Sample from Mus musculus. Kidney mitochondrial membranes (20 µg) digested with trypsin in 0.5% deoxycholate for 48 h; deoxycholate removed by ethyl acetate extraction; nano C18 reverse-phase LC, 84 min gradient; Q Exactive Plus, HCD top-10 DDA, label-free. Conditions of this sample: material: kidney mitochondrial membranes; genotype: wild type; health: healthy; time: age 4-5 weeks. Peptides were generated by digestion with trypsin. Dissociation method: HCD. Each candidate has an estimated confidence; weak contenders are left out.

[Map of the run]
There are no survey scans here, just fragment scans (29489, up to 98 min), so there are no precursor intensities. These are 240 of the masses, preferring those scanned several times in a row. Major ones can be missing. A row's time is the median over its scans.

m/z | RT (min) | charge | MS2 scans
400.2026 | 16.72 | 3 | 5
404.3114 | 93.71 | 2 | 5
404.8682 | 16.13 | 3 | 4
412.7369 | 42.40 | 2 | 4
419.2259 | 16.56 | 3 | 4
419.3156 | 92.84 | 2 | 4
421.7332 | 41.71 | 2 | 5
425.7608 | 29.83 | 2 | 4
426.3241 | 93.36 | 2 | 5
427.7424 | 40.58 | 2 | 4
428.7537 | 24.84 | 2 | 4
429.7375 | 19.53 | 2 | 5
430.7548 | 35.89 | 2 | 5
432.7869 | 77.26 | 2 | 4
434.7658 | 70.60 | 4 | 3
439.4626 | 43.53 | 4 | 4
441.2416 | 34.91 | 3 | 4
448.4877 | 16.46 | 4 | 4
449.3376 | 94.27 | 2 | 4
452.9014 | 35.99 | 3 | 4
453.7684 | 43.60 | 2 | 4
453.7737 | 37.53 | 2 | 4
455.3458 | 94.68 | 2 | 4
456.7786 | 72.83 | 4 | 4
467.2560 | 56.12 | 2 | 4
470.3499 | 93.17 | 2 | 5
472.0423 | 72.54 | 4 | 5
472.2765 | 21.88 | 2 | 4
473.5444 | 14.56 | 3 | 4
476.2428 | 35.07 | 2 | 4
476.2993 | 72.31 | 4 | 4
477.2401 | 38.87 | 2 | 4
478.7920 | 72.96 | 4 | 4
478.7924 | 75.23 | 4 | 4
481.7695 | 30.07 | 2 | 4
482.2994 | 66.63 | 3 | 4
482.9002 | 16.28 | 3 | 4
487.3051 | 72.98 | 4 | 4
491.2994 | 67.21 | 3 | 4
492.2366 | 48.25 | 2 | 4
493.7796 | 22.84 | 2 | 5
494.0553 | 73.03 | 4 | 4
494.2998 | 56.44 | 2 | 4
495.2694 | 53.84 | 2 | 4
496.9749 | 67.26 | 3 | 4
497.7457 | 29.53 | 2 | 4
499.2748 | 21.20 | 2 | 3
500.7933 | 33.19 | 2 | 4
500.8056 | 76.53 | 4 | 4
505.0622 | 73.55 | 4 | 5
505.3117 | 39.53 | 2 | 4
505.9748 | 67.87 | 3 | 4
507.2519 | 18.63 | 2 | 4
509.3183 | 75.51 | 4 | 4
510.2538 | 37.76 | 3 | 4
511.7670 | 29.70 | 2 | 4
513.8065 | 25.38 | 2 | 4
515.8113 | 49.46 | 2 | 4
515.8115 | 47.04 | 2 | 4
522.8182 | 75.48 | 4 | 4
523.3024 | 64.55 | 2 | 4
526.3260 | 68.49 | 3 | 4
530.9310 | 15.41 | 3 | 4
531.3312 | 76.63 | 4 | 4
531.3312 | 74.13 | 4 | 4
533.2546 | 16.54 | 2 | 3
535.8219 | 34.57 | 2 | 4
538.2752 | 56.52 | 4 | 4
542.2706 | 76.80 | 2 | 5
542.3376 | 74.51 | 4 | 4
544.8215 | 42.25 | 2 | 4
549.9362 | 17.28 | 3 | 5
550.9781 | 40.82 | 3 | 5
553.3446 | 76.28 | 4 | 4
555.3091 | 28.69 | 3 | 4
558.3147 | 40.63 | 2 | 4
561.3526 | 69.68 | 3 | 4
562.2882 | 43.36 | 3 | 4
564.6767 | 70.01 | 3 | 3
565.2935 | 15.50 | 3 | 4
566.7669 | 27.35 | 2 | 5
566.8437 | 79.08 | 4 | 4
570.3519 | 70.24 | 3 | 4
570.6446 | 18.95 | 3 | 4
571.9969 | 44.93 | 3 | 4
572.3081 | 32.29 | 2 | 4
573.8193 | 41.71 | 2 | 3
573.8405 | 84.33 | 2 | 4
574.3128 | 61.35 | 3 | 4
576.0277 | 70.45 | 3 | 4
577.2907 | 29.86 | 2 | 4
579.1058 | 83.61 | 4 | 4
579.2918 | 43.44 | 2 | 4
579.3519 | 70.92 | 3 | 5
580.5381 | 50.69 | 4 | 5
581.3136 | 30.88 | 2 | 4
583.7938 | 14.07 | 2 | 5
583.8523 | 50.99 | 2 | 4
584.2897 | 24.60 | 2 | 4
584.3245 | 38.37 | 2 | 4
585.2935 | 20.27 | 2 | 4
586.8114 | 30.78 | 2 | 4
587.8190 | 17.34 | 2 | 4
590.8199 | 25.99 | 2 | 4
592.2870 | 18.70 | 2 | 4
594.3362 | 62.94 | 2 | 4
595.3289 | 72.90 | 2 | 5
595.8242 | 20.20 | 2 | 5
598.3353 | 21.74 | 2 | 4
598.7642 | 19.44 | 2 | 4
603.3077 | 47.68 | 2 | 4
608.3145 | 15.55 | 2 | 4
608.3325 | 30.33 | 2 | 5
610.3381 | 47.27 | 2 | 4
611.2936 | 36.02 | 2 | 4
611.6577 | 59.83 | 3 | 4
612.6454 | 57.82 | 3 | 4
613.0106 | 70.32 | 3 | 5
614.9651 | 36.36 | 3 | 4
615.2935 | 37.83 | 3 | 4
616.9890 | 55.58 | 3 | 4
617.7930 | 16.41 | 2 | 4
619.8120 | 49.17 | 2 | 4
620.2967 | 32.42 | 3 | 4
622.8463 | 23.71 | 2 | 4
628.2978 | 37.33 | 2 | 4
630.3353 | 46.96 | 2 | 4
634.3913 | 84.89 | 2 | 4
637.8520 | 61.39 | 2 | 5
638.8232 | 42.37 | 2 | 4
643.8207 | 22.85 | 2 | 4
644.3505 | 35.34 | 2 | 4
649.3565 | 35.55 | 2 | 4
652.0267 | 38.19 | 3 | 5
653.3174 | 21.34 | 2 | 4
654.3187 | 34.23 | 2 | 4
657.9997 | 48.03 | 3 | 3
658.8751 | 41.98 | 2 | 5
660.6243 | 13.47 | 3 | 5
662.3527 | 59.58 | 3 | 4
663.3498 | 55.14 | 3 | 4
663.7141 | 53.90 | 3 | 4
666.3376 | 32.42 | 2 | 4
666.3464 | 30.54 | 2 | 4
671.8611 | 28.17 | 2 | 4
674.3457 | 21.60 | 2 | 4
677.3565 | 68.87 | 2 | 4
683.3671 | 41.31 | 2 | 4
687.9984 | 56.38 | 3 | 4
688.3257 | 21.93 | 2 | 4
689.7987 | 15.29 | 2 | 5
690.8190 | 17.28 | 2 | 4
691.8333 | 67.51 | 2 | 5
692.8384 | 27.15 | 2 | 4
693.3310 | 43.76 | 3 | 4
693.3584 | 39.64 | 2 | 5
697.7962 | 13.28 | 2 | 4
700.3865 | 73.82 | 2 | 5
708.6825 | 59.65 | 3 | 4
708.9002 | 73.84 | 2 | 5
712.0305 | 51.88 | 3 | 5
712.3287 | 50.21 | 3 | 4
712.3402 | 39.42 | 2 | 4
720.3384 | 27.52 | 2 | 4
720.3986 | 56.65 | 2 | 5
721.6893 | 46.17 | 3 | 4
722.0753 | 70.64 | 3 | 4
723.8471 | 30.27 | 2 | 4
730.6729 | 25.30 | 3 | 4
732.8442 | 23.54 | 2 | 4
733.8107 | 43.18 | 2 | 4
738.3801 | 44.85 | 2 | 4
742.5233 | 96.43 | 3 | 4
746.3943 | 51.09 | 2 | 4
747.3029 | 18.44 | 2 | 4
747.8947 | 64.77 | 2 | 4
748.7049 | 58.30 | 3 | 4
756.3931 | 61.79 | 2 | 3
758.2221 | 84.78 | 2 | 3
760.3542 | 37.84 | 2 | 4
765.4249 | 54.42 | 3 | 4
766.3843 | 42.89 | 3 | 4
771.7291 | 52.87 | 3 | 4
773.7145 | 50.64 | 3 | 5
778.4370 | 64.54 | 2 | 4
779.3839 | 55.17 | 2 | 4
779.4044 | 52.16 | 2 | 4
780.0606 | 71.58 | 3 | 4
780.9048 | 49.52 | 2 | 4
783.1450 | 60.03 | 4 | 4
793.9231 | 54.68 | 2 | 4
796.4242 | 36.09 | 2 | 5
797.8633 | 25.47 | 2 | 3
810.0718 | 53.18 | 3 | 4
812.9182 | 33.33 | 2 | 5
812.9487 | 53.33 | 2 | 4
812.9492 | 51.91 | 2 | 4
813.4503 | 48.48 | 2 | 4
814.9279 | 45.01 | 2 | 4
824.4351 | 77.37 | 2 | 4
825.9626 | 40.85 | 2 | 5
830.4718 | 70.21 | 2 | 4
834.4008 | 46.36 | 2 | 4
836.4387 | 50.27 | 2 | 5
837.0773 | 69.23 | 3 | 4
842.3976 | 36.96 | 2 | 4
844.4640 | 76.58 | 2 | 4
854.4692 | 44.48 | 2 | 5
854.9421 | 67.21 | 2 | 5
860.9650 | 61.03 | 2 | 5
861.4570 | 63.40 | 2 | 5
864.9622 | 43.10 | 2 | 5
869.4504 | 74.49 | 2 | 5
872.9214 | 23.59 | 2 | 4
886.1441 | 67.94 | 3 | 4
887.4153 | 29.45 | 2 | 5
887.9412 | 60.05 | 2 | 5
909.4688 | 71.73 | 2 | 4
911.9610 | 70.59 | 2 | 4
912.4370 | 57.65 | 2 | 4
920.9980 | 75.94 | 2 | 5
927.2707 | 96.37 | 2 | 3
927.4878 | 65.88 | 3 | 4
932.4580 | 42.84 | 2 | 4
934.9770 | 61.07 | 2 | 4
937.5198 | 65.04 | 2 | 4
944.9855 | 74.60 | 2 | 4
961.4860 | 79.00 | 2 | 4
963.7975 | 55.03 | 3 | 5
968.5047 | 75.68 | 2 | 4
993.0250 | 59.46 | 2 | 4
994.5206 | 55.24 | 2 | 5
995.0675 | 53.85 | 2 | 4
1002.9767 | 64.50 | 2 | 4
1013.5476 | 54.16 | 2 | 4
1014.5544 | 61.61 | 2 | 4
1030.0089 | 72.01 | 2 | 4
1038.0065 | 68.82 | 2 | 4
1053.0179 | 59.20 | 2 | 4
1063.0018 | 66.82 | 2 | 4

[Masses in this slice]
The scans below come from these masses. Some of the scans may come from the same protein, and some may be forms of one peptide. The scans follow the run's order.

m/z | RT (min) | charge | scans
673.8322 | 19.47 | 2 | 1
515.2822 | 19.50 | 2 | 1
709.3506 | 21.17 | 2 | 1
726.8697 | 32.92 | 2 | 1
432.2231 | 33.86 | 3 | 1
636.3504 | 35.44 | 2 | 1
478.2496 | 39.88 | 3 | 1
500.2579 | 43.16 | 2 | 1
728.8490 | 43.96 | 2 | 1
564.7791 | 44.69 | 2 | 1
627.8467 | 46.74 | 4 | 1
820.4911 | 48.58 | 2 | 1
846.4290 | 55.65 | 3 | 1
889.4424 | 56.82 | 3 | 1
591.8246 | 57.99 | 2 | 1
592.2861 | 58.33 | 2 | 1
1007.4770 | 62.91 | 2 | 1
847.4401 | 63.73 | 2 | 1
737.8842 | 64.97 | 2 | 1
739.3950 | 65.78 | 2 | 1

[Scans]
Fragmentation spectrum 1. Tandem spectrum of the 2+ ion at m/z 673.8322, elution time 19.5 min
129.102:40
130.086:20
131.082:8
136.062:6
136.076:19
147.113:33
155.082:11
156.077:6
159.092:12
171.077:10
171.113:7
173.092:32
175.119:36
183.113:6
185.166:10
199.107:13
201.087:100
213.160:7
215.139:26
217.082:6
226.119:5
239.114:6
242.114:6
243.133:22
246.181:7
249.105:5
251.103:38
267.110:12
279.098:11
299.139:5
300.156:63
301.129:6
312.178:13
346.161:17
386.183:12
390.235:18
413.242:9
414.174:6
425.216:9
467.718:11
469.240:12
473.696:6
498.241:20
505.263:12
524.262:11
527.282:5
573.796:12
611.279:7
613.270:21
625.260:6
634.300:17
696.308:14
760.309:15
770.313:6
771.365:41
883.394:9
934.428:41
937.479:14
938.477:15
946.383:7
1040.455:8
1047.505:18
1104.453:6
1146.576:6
Call: AEVLYHEDGSVK
Est. probability: 0.99
Protein: Electron transfer flavoprotein-ubiquinone oxidoreductase, mitochondrial (Etfdh, Q921G7)
Ion assignments: 129.10: y1-18, 130.09: y1-17, 136.08: Y immonium, 147.11: y1, 173.09: a2, 185.17: int(VL-28), 201.09: b2, 213.16: int(VL), 239.11: int(HE-28), 246.18: y2, 267.11: int(HE), 300.16: b3, 301.13: int(YH), 386.18: y7^2+, 390.24: y4, 413.24: b4, 467.72: y8^2+, 505.26: y5, 524.26: y9^2+, 573.80: y10^2+, 634.30: y6, 771.37: y7, 934.43: y8, 1047.51: y9, 1146.58: y10

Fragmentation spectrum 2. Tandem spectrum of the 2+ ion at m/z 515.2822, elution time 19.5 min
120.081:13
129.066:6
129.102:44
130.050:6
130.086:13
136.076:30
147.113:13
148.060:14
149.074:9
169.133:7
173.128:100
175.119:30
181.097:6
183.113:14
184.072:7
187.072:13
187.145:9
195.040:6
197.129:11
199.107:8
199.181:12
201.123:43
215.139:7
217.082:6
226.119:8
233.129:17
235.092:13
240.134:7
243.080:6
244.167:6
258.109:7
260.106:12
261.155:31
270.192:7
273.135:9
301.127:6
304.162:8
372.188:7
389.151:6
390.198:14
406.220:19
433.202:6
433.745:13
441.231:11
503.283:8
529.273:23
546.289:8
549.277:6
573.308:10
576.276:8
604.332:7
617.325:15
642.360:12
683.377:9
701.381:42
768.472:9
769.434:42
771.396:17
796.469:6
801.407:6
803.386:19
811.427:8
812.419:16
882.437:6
Call: SIQPTLEGGK
Est. probability: 0.99
Protein: Electron transfer flavoprotein-ubiquinone oxidoreductase, mitochondrial (Etfdh, Q921G7)
Ion assignments: 129.10: y1-18, 130.09: y1-17, 147.11: y1, 173.13: a2, 183.11: b2-18, 201.12: b2, 261.16: y3, 372.19: y4-18, 390.20: y4, 406.22: y8-18^2+, 441.23: int(PTLE), 503.28: y5, 604.33: y6, 683.38: y7-18, 701.38: y7, 811.43: y8-18, 812.42: y8-17

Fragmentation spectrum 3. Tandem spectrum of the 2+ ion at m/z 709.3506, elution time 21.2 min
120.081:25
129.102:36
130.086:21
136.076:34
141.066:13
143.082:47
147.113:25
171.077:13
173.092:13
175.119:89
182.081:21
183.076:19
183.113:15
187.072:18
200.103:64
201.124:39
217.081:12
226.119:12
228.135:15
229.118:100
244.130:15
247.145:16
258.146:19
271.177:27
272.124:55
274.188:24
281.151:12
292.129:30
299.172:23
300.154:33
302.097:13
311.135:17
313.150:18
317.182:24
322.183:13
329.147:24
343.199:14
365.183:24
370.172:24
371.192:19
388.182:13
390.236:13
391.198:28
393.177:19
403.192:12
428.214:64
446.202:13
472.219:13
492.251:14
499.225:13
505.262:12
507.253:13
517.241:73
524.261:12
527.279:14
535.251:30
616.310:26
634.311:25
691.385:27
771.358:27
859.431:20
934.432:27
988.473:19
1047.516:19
Relative to scan 1, the neutral mass is about 71.04 Da heavier. The peaks in common include scan 1's y1, y4, y5, y6, y7, y8, y9 and y9^2+. Moved by the same mass: that scan's b2 to 272.12 (b3 here), b3 to 371.19 (b4 here).
Call: AAEVLYHEDGSVK
Est. probability: 0.99
Protein: Electron transfer flavoprotein-ubiquinone oxidoreductase, mitochondrial (Etfdh, Q921G7)
Ion assignments: 129.10: y1-18, 130.09: y1-17, 136.08: Y immonium, 143.08: b2, 147.11: y1, 244.13: a3, 272.12: b3, 300.15: int(AEV), 302.10: int(EDG), 343.20: a4, 371.19: b4, 390.24: y4, 505.26: y5, 524.26: y9^2+, 634.31: y6, 771.36: y7, 934.43: y8, 1047.52: y9

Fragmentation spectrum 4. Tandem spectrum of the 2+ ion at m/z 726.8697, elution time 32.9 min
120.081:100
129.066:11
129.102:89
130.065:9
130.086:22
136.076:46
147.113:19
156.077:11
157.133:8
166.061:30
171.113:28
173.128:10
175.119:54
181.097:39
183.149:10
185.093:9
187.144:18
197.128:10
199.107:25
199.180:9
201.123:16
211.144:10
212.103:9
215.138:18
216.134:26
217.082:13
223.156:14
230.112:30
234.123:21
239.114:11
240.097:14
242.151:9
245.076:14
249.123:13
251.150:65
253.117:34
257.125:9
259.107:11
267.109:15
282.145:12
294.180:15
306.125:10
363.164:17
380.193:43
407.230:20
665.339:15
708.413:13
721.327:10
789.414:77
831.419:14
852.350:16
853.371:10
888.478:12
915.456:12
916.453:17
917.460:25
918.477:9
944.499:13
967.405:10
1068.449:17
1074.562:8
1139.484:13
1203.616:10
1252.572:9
Call: SKLGESQTLQQFS
Est. probability: 0.45
Protein: Spectrin alpha chain, non-erythrocytic 1 (Sptan1, P16546), if the peptide is right
Ion assignments: 120.08: F immonium, 199.11: b2-17, 216.13: b2, 253.12: y2, 363.16: y3-18, 665.34: b12-18^2+, 831.42: b8, 944.50: b9

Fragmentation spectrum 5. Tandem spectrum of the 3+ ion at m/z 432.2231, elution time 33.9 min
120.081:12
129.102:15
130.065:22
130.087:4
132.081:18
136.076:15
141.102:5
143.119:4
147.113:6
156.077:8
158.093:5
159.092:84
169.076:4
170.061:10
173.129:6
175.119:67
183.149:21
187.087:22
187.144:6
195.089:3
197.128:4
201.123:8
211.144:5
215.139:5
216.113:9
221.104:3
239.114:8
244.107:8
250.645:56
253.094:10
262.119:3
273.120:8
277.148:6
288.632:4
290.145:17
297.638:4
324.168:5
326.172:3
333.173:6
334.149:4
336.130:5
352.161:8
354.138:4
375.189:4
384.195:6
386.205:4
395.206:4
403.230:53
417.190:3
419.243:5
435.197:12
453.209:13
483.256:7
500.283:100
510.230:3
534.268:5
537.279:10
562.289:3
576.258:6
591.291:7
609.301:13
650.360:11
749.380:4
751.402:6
Call: VDHTVGWPLDR
Est. probability: 0.99
Protein: Electron transfer flavoprotein-ubiquinone oxidoreductase, mitochondrial (Etfdh, Q921G7)
Ion assignments: 158.09: y1-17, 159.09: W immonium, 173.13: int(TV-28), 175.12: y1, 183.15: int(PL-28), 201.12: int(TV), 211.14: int(PL), 216.11: int(GW-28), 221.10: int(HT-18), 239.11: int(HT), 244.11: int(GW), 250.65: y4^2+, 253.09: int(DH), 273.12: y2-17, 290.15: y2, 324.17: a3, 326.17: int(PLD), 334.15: b3-18, 336.13: int(DHT-18), 352.16: b3, 354.14: int(DHT), 386.21: y3-17, 395.21: int(HTVG), 403.23: y3, 435.20: b4-18, 453.21: b4, 483.26: y4-17, 500.28: y4, 534.27: b5-18, 591.29: b6-18, 609.30: b6

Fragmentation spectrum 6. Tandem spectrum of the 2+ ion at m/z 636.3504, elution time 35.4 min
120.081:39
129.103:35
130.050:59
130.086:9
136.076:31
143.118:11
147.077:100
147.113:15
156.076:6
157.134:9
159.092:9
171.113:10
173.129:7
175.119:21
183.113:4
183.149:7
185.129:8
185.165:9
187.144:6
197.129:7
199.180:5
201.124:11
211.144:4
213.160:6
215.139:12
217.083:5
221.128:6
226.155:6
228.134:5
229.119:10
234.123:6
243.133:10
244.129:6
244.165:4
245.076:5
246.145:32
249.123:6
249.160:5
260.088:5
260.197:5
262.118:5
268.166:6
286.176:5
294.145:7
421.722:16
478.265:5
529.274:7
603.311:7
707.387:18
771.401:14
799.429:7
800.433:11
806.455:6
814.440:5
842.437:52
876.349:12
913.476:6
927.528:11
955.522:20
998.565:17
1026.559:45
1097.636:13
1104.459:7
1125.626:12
Call: GSRVEIEAIAVQ
Est. probability: 0.99
Protein: 2-iminobutanoate/2-iminopropanoate deaminase (Rida, P52760)
Ion assignments: 130.05: y1-17, 143.12: int(AV-28), 147.08: y1, 157.13: int(AI-28), 171.11: int(AV), 185.13: int(AI), 215.14: int(EI-28), 228.13: y2-18, 229.12: y2-17, 243.13: int(EI), 246.15: y2, 421.72: b8^2+, 478.27: b9^2+, 529.27: b5, 771.40: b7, 814.44: a8, 842.44: b8, 927.53: a9, 955.52: b9, 998.57: a10, 1026.56: b10, 1097.64: a11, 1125.63: b11

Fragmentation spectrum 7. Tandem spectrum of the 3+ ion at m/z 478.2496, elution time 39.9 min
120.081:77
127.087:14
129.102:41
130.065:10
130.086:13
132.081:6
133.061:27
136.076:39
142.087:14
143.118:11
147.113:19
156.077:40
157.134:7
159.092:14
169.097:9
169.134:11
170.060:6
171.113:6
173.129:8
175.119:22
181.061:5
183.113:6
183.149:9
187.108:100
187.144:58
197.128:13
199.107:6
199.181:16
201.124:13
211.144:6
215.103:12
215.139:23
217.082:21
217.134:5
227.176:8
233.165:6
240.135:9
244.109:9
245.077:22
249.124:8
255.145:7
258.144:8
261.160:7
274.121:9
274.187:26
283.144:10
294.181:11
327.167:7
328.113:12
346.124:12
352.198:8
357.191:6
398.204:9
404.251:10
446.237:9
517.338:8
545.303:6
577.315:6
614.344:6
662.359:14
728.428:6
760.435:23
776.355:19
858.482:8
Call: DVDETIGWIKEK
Est. probability: 0.90
Protein: Spectrin alpha chain, non-erythrocytic 1 (Sptan1, P16546)
Ion assignments: 129.10: y1-18, 130.09: y1-17, 147.11: y1, 159.09: W immonium, 187.11: a2, 215.10: b2, 258.14: y2-18, 328.11: int(DET-18), 346.12: int(DET), 357.19: int(IGW), 404.25: y3, 517.34: y4, 760.44: y6

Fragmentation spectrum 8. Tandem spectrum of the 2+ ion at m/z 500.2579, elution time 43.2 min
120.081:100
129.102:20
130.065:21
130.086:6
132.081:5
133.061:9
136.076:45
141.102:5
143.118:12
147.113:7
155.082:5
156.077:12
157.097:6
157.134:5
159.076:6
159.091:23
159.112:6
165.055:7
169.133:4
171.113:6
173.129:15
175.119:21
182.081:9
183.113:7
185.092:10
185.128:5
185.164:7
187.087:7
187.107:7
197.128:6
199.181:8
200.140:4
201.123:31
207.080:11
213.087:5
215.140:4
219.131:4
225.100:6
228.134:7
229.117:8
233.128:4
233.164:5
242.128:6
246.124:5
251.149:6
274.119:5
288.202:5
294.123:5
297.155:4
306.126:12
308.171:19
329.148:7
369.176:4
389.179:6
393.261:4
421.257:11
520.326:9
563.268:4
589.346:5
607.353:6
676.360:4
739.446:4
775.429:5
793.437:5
Call: LGHLVSWMG
Est. probability: 0.80
Protein: Electron transfer flavoprotein-ubiquinone oxidoreductase, mitochondrial (Etfdh, Q921G7), if the peptide is right
Ion assignments: 143.12: a2, 159.09: W immonium, 171.11: b2, 207.08: y2, 308.17: b3, 393.26: a4, 421.26: b4, 520.33: b5, 589.35: b6-18, 607.35: b6, 775.43: b7-18, 793.44: b7

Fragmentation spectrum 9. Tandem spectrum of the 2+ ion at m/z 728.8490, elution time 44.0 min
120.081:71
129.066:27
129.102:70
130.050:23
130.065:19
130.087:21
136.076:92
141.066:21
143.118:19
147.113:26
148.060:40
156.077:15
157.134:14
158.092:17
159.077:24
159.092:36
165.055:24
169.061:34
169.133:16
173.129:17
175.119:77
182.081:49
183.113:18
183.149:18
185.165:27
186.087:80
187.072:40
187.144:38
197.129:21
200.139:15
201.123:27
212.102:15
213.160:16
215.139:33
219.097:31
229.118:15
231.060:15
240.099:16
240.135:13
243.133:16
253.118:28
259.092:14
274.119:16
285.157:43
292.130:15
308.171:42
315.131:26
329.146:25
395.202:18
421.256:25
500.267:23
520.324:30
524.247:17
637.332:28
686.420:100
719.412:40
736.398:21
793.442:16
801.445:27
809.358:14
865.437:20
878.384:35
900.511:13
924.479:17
Call: LGHLVSWMGEQAE
Est. probability: 0.99
Protein: Electron transfer flavoprotein-ubiquinone oxidoreductase, mitochondrial (Etfdh, Q921G7)
Ion assignments: 130.05: y1-18, 143.12: a2, 148.06: y1, 159.09: W immonium, 219.10: y2, 308.17: b3, 329.15: y3-18, 421.26: b4, 520.32: b5, 793.44: b7, 924.48: b8

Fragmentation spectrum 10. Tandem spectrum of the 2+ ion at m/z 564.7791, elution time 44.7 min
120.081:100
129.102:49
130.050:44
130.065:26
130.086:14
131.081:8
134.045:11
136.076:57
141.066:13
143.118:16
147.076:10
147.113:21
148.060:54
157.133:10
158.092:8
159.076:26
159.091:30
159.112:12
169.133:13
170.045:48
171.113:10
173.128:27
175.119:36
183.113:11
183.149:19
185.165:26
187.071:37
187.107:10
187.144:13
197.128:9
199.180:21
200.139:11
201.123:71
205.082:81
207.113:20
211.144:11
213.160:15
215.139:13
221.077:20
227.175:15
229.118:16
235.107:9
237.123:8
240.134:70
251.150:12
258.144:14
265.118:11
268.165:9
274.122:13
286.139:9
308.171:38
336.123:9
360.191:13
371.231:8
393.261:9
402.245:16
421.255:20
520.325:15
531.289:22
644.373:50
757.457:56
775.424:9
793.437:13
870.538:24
Relative to scan 9, the neutral mass is about 328.14 Da lighter. Shared peaks include scan 9's b3, b4, b5, b7 and y1.
Call: LGHLVSWMGE
Est. probability: 0.99
Protein: Electron transfer flavoprotein-ubiquinone oxidoreductase, mitochondrial (Etfdh, Q921G7)
Ion assignments: 130.05: y1-18, 143.12: a2, 148.06: y1, 159.09: W immonium, 171.11: b2, 187.07: y2-18, 205.08: y2, 308.17: b3, 336.12: y3, 393.26: a4, 421.26: b4, 520.33: b5, 775.42: b7-18, 793.44: b7

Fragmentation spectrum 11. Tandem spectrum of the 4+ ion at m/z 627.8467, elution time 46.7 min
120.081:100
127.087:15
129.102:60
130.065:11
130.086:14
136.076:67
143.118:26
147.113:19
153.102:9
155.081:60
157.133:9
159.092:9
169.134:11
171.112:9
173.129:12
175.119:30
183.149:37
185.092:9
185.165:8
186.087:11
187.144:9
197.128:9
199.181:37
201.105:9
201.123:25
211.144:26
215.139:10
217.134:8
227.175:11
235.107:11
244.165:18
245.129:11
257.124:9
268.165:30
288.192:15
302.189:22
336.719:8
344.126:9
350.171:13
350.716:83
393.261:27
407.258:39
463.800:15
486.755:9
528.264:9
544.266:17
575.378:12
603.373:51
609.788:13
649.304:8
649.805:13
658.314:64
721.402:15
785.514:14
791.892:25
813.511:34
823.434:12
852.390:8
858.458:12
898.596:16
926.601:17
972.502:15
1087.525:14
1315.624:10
Call: HRIPVPILPGLPMN[+0.9840]NHGNYIVR
Est. probability: 0.98
Protein: Electron transfer flavoprotein-ubiquinone oxidoreductase, mitochondrial (Etfdh, Q921G7)
Ion assignments: 127.09: int(PG-28), 136.08: Y immonium, 143.12: int(GL-28), 155.08: int(PG), 169.13: int(PV-28), 171.11: int(GL), 175.12: y1, 183.15: int(IP-28), 197.13: int(PV), 199.18: int(IL-28), 211.14: int(IP), 227.18: int(IL), 268.17: int(LPG), 302.19: b5^2+, 344.13: int(PMN[+0.9840]), 350.72: b6^2+, 463.80: b8^2+, 486.76: y8^2+, 528.26: y14^3+, 544.27: y9^2+, 575.38: a5, 603.37: b5, 609.79: y10^2+, 649.81: y11-17^2+, 658.31: y11^2+, 721.40: y6, 785.51: a7, 791.89: y14^2+, 813.51: b7, 858.46: y7, 898.60: a8, 926.60: b8, 972.50: y8, 1087.53: y9, 1315.62: y11

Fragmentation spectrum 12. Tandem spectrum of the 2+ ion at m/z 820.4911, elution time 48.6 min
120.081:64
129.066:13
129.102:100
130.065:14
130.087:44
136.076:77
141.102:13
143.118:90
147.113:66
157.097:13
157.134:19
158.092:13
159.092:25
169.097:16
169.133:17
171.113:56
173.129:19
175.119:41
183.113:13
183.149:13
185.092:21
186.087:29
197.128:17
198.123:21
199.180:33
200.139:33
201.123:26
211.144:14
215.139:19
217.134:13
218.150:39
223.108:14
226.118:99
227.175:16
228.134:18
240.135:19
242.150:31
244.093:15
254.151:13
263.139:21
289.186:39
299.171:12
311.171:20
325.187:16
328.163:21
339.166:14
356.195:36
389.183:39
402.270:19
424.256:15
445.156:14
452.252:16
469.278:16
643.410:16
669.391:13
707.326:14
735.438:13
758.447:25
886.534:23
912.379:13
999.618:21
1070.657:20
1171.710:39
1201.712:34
Call: GIANITALKDQLLAAK
Est. probability: 0.99
Protein: Spectrin alpha chain, non-erythrocytic 1 (Sptan1, P16546)
Ion assignments: 129.10: y1-18, 130.09: y1-17, 143.12: a2, 147.11: y1, 171.11: b2, 200.14: y2-18, 201.12: y2-17, 218.15: y2, 242.15: b3, 289.19: y3, 299.17: int(IAN), 339.17: b4-17, 356.20: b4, 402.27: y4, 452.25: b5-17, 469.28: b5, 643.41: y6, 735.44: y14^2+, 758.45: y7, 886.53: y8, 999.62: y9, 1070.66: y10, 1171.71: y11

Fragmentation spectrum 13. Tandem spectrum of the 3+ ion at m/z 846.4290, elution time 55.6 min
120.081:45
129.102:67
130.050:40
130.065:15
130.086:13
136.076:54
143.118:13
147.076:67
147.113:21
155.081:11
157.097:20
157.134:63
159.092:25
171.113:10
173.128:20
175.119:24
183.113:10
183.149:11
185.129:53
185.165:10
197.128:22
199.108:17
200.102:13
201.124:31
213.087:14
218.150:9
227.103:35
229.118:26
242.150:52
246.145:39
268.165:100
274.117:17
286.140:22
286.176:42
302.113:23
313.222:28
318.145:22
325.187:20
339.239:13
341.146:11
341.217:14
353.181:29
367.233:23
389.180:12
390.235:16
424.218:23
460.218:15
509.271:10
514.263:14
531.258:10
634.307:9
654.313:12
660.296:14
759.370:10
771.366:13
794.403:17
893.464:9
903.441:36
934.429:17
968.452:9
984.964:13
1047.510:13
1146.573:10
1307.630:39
Against scan 3, this peptide measures about 1119.58 Da heavier. Recurring here: that scan's y1, y4, y6, y7, y8 and y9.
Call: ALGVEVYPGYAAAEVLYHEDGSVK
Est. probability: 0.90
Protein: Electron transfer flavoprotein-ubiquinone oxidoreductase, mitochondrial (Etfdh, Q921G7)
Ion assignments: 129.10: y1-18, 130.09: y1-17, 136.08: Y immonium, 147.11: y1, 157.13: a2, 185.13: b2, 242.15: b3, 286.14: int(GVE), 313.22: a4, 318.15: int(YPG), 341.22: b4, 389.18: int(PGYA), 390.24: y4, 460.22: int(PGYAA), 531.26: int(PGYAAA), 634.31: y6, 771.37: y7, 903.44: y17^2+, 934.43: y8, 984.96: y18^2+, 1047.51: y9, 1146.57: y10

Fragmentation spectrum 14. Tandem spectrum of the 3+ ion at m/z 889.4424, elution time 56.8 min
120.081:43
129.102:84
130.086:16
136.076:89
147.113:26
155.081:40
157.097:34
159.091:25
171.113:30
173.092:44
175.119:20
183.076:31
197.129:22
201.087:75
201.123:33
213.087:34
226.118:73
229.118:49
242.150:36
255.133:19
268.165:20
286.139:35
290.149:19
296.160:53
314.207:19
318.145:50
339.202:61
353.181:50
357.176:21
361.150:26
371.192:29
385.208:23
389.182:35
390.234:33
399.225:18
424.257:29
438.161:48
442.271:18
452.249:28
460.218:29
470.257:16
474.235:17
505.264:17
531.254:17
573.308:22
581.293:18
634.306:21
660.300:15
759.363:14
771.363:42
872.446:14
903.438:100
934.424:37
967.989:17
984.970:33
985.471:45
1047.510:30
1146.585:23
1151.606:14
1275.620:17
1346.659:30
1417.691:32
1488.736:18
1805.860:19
Compared with scan 13, this peptide measures about 129.04 Da heavier. Shared peaks include that scan's y4, y6, y7, y8, y9, y10, y17^2+ and y18^2+. Shifted by that mass: scan 13's b3 to 371.19 (b4 here), b4 to 470.26 (b5 here).
Call: EALGVEVYPGYAAAEVLYHEDGSVK
Est. probability: 0.90
Protein: Electron transfer flavoprotein-ubiquinone oxidoreductase, mitochondrial (Etfdh, Q921G7)
Ion assignments: 129.10: y1-18, 130.09: y1-17, 136.08: Y immonium, 147.11: y1, 155.08: int(PG), 157.10: int(GV), 171.11: int(LG), 173.09: a2, 183.08: b2-18, 201.09: b2, 201.12: int(VE-28), 229.12: int(VE), 242.15: int(ALG), 286.14: int(GVE), 296.16: b3-18, 318.15: int(YPG), 353.18: b4-18, 371.19: b4, 385.21: int(GVEV), 389.18: int(PGYA), 390.23: y4, 399.23: int(LGVE), 452.25: b5-18, 460.22: int(PGYAA), 470.26: b5, 505.26: y5, 531.25: int(PGYAAA), 581.29: b6-18, 634.31: y6, 771.36: y7, 903.44: y17^2+, 934.42: y8, 984.97: y18^2+, 985.47: y18^2+ isotope, 1047.51: y9, 1146.59: y10, 1275.62: y11, 1346.66: y12, 1417.69: y13, 1488.74: y14, 1805.86: y17

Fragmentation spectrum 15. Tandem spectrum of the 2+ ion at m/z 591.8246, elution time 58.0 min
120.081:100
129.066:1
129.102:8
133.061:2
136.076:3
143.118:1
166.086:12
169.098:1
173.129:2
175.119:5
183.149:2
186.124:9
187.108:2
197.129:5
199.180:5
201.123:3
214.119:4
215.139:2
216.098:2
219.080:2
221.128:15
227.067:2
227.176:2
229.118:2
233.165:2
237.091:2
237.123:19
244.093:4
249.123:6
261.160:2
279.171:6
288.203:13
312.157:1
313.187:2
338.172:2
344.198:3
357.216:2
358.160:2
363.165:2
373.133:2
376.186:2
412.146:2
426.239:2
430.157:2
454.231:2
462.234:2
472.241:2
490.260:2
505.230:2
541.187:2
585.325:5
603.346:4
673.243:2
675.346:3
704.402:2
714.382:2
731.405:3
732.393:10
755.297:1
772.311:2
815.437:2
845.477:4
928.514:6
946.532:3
Call: KVEDLFLTFA
Est. probability: 0.99
Protein: Spectrin alpha chain, non-erythrocytic 1 (Sptan1, P16546)
Ion assignments: 120.08: F immonium, 197.13: int(LT-18), 201.12: int(VE-28), 215.14: int(LT), 221.13: int(TF-28), 229.12: int(VE), 233.17: int(LF-28), 237.12: y2, 249.12: int(TF), 261.16: int(LF), 338.17: y3, 357.22: b3, 358.16: int(EDL), 376.19: int(DLF), 454.23: b4-18, 472.24: b4, 505.23: int(EDLF), 585.33: b5, 704.40: a6, 714.38: b6-18, 732.39: b6, 845.48: b7, 928.51: b8-18, 946.53: b8

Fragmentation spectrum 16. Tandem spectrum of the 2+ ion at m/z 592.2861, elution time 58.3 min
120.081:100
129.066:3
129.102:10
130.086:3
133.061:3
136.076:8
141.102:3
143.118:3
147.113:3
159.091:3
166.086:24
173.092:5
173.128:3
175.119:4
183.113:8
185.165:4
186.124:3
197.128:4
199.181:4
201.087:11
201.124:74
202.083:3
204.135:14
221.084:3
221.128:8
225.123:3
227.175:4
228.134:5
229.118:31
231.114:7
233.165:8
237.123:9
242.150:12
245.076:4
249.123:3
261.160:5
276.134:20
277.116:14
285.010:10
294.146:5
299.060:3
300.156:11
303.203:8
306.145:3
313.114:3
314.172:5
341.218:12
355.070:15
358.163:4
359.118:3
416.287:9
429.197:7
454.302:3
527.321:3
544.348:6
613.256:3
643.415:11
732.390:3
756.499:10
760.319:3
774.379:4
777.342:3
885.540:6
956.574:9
Call: LDENSAFLQF
Est. probability: 0.99
Protein: Spectrin alpha chain, non-erythrocytic 1 (Sptan1, P16546)
Ion assignments: 120.08: F immonium, 166.09: y1, 201.12: a2, 202.08: int(NS), 229.12: b2, 233.17: int(FL-28), 242.15: int(LQ), 245.08: int(DE), 261.16: int(FL), 276.13: y2-18, 277.12: y2-17, 294.15: y2, 306.15: int(SAF), 358.16: b3, 359.12: int(DEN), 760.32: b7-17, 777.34: b7

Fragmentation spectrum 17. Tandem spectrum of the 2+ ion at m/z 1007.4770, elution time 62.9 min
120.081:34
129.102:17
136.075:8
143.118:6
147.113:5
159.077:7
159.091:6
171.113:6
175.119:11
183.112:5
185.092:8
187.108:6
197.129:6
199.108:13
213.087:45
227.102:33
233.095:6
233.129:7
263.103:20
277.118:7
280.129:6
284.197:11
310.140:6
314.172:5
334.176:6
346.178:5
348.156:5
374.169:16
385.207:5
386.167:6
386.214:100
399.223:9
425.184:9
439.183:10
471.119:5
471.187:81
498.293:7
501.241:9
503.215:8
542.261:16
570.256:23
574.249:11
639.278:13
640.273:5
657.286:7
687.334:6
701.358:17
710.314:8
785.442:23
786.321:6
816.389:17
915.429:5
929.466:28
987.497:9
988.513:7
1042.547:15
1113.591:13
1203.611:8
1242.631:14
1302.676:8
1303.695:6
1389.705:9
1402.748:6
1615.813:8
Call: GEPDPEFEAILDTVDPNR
Est. probability: 0.99
Protein: Spectrin alpha chain, non-erythrocytic 1 (Sptan1, P16546)
Ion assignments: 120.08: F immonium, 159.08: a2, 175.12: y1, 310.14: int(PDP), 314.17: int(EAI), 348.16: int(FEA), 374.17: int(PEF), 386.21: y3, 439.18: int(EPDP), 501.24: y4, 503.22: int(PEFE), 574.25: int(PEFEA), 687.33: int(PEFEAI), 701.36: y6, 816.39: y7, 929.47: y8, 1042.55: y9, 1113.59: y10, 1242.63: y11, 1389.71: y12, 1615.81: y14

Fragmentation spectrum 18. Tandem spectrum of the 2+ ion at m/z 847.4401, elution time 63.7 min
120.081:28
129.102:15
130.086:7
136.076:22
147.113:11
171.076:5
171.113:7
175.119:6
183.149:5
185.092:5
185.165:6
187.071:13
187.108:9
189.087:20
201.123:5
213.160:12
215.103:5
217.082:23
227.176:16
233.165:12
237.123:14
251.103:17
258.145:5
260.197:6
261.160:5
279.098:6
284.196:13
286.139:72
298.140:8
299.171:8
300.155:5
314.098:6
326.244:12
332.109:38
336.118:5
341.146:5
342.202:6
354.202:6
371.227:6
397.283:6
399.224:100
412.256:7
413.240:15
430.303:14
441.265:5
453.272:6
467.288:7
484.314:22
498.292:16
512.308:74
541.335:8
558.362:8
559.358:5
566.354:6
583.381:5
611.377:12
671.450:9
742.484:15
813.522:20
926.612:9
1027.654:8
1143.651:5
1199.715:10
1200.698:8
Call: SEDYGDTLAAIQGLLK
Est. probability: 0.99
Protein: Spectrin alpha chain, non-erythrocytic 1 (Sptan1, P16546)
Ion assignments: 129.10: y1-18, 130.09: y1-17, 136.08: Y immonium, 147.11: y1, 189.09: a2, 217.08: b2, 260.20: y2, 284.20: int(GLL), 299.17: int(IQG), 314.10: b3-18, 332.11: b3, 336.12: int(DYG), 412.26: int(IQGL), 430.30: y4, 541.34: y5-17, 558.36: y5, 671.45: y6, 742.48: y7, 813.52: y8, 926.61: y9, 1027.65: y10

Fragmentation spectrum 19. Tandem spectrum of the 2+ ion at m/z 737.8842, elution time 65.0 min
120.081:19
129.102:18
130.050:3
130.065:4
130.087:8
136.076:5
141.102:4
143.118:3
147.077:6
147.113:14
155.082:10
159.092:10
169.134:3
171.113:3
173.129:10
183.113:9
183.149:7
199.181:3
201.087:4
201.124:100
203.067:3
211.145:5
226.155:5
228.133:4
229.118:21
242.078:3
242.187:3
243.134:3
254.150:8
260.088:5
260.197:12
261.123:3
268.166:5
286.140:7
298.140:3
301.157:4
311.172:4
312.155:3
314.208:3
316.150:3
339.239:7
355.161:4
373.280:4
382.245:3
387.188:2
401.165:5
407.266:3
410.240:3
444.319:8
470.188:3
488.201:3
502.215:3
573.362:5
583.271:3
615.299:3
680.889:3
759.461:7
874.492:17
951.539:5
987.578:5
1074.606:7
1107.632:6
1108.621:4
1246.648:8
Call: DLGDSLDSVEALLK
Est. probability: 0.99
Protein: Spectrin alpha chain, non-erythrocytic 1 (Sptan1, P16546)
Ion assignments: 129.10: y1-18, 130.09: y1-17, 143.12: int(LG-28), 147.11: y1, 171.11: int(LG), 201.09: int(EA), 201.12: a2, 203.07: int(DS), 229.12: b2, 242.08: int(GDS-18), 242.19: y2-18, 260.09: int(GDS), 260.20: y2, 286.14: b3, 298.14: int(DSL-18), 316.15: int(DSL), 373.28: y3, 387.19: int(SVEA), 401.17: b4, 444.32: y4, 470.19: b5-18, 488.20: b5, 573.36: y5, 583.27: b6-18, 759.46: y7, 874.49: y8, 987.58: y9, 1074.61: y10, 1246.65: y12

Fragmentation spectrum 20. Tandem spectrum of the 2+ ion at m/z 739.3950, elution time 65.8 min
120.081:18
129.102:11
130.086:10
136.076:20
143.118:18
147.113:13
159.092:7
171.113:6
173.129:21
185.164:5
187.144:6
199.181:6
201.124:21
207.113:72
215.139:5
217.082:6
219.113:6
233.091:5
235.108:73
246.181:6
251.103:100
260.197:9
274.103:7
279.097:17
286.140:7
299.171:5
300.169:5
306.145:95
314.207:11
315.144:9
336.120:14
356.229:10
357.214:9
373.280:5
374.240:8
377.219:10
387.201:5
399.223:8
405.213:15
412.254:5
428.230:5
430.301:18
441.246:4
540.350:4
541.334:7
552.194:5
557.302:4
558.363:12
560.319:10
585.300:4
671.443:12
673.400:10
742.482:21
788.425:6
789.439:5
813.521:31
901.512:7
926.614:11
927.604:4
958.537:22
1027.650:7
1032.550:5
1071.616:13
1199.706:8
Against scan 18, the neutral mass is about 216.09 Da lighter. The peaks in common include scan 18's y2, y4, y5, y6, y7, y8, y9 and y10.
Call: DYGDTLAAIQGLLK
Est. probability: 0.90
Protein: Spectrin alpha chain, non-erythrocytic 1 (Sptan1, P16546)
Ion assignments: 129.10: y1-18, 130.09: y1-17, 136.08: Y immonium, 147.11: y1, 251.10: a2, 260.20: y2, 274.10: int(GDT), 279.10: b2, 299.17: int(IQG), 336.12: b3, 357.21: int(TLAA), 373.28: y3, 412.25: int(IQGL), 430.30: y4, 541.33: y5-17, 552.19: b5, 558.36: y5, 671.44: y6, 742.48: y7, 813.52: y8, 926.61: y9, 1027.65: y10, 1199.71: y12

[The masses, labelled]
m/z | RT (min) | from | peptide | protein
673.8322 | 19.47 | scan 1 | AEVLYHEDGSVK | Etfdh
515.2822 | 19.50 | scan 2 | SIQPTLEGGK | Etfdh
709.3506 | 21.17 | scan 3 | AAEVLYHEDGSVK | Etfdh
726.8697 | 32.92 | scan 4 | SKLGESQTLQQFS (only a guess) | Sptan1, if the peptide is right
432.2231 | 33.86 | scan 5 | VDHTVGWPLDR | Etfdh
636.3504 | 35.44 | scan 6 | GSRVEIEAIAVQ | Rida
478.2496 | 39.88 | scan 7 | DVDETIGWIKEK | Sptan1
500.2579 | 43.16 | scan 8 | LGHLVSWMG (uncertain) | Etfdh, if the peptide is right
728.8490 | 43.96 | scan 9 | LGHLVSWMGEQAE | Etfdh
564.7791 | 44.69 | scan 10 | LGHLVSWMGE | Etfdh
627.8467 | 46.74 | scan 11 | HRIPVPILPGLPMN[+0.9840]NHGNYIVR | Etfdh
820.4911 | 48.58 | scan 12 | GIANITALKDQLLAAK | Sptan1
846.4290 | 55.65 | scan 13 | ALGVEVYPGYAAAEVLYHEDGSVK | Etfdh
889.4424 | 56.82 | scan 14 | EALGVEVYPGYAAAEVLYHEDGSVK | Etfdh
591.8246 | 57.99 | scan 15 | KVEDLFLTFA | Sptan1
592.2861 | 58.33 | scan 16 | LDENSAFLQF | Sptan1
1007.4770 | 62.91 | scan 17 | GEPDPEFEAILDTVDPNR | Sptan1
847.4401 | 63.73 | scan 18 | SEDYGDTLAAIQGLLK | Sptan1
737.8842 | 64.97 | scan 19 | DLGDSLDSVEALLK | Sptan1
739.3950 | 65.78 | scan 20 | DYGDTLAAIQGLLK | Sptan1

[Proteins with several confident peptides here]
- Scans 1, 2, 3, 5, 9, 10, 11, 13 and 14: 9 peptides of Electron transfer flavoprotein-ubiquinone oxidoreductase, mitochondrial (Etfdh, Q921G7). These scans cover residues 153-211, 290-300 and 347-356 of its 616 residues. Scan 8 may belong here too.
- Scans 7, 12, 15, 16, 17, 18, 19 and 20: 8 peptides of Spectrin alpha chain, non-erythrocytic 1 (Sptan1, P16546). These scans cover residues 263-274, 494-507, 1895-1910, 1972-1981, 2032-2047, 2088-2097 and 2365-2382 of its 2472 residues. Scan 4 may belong here too.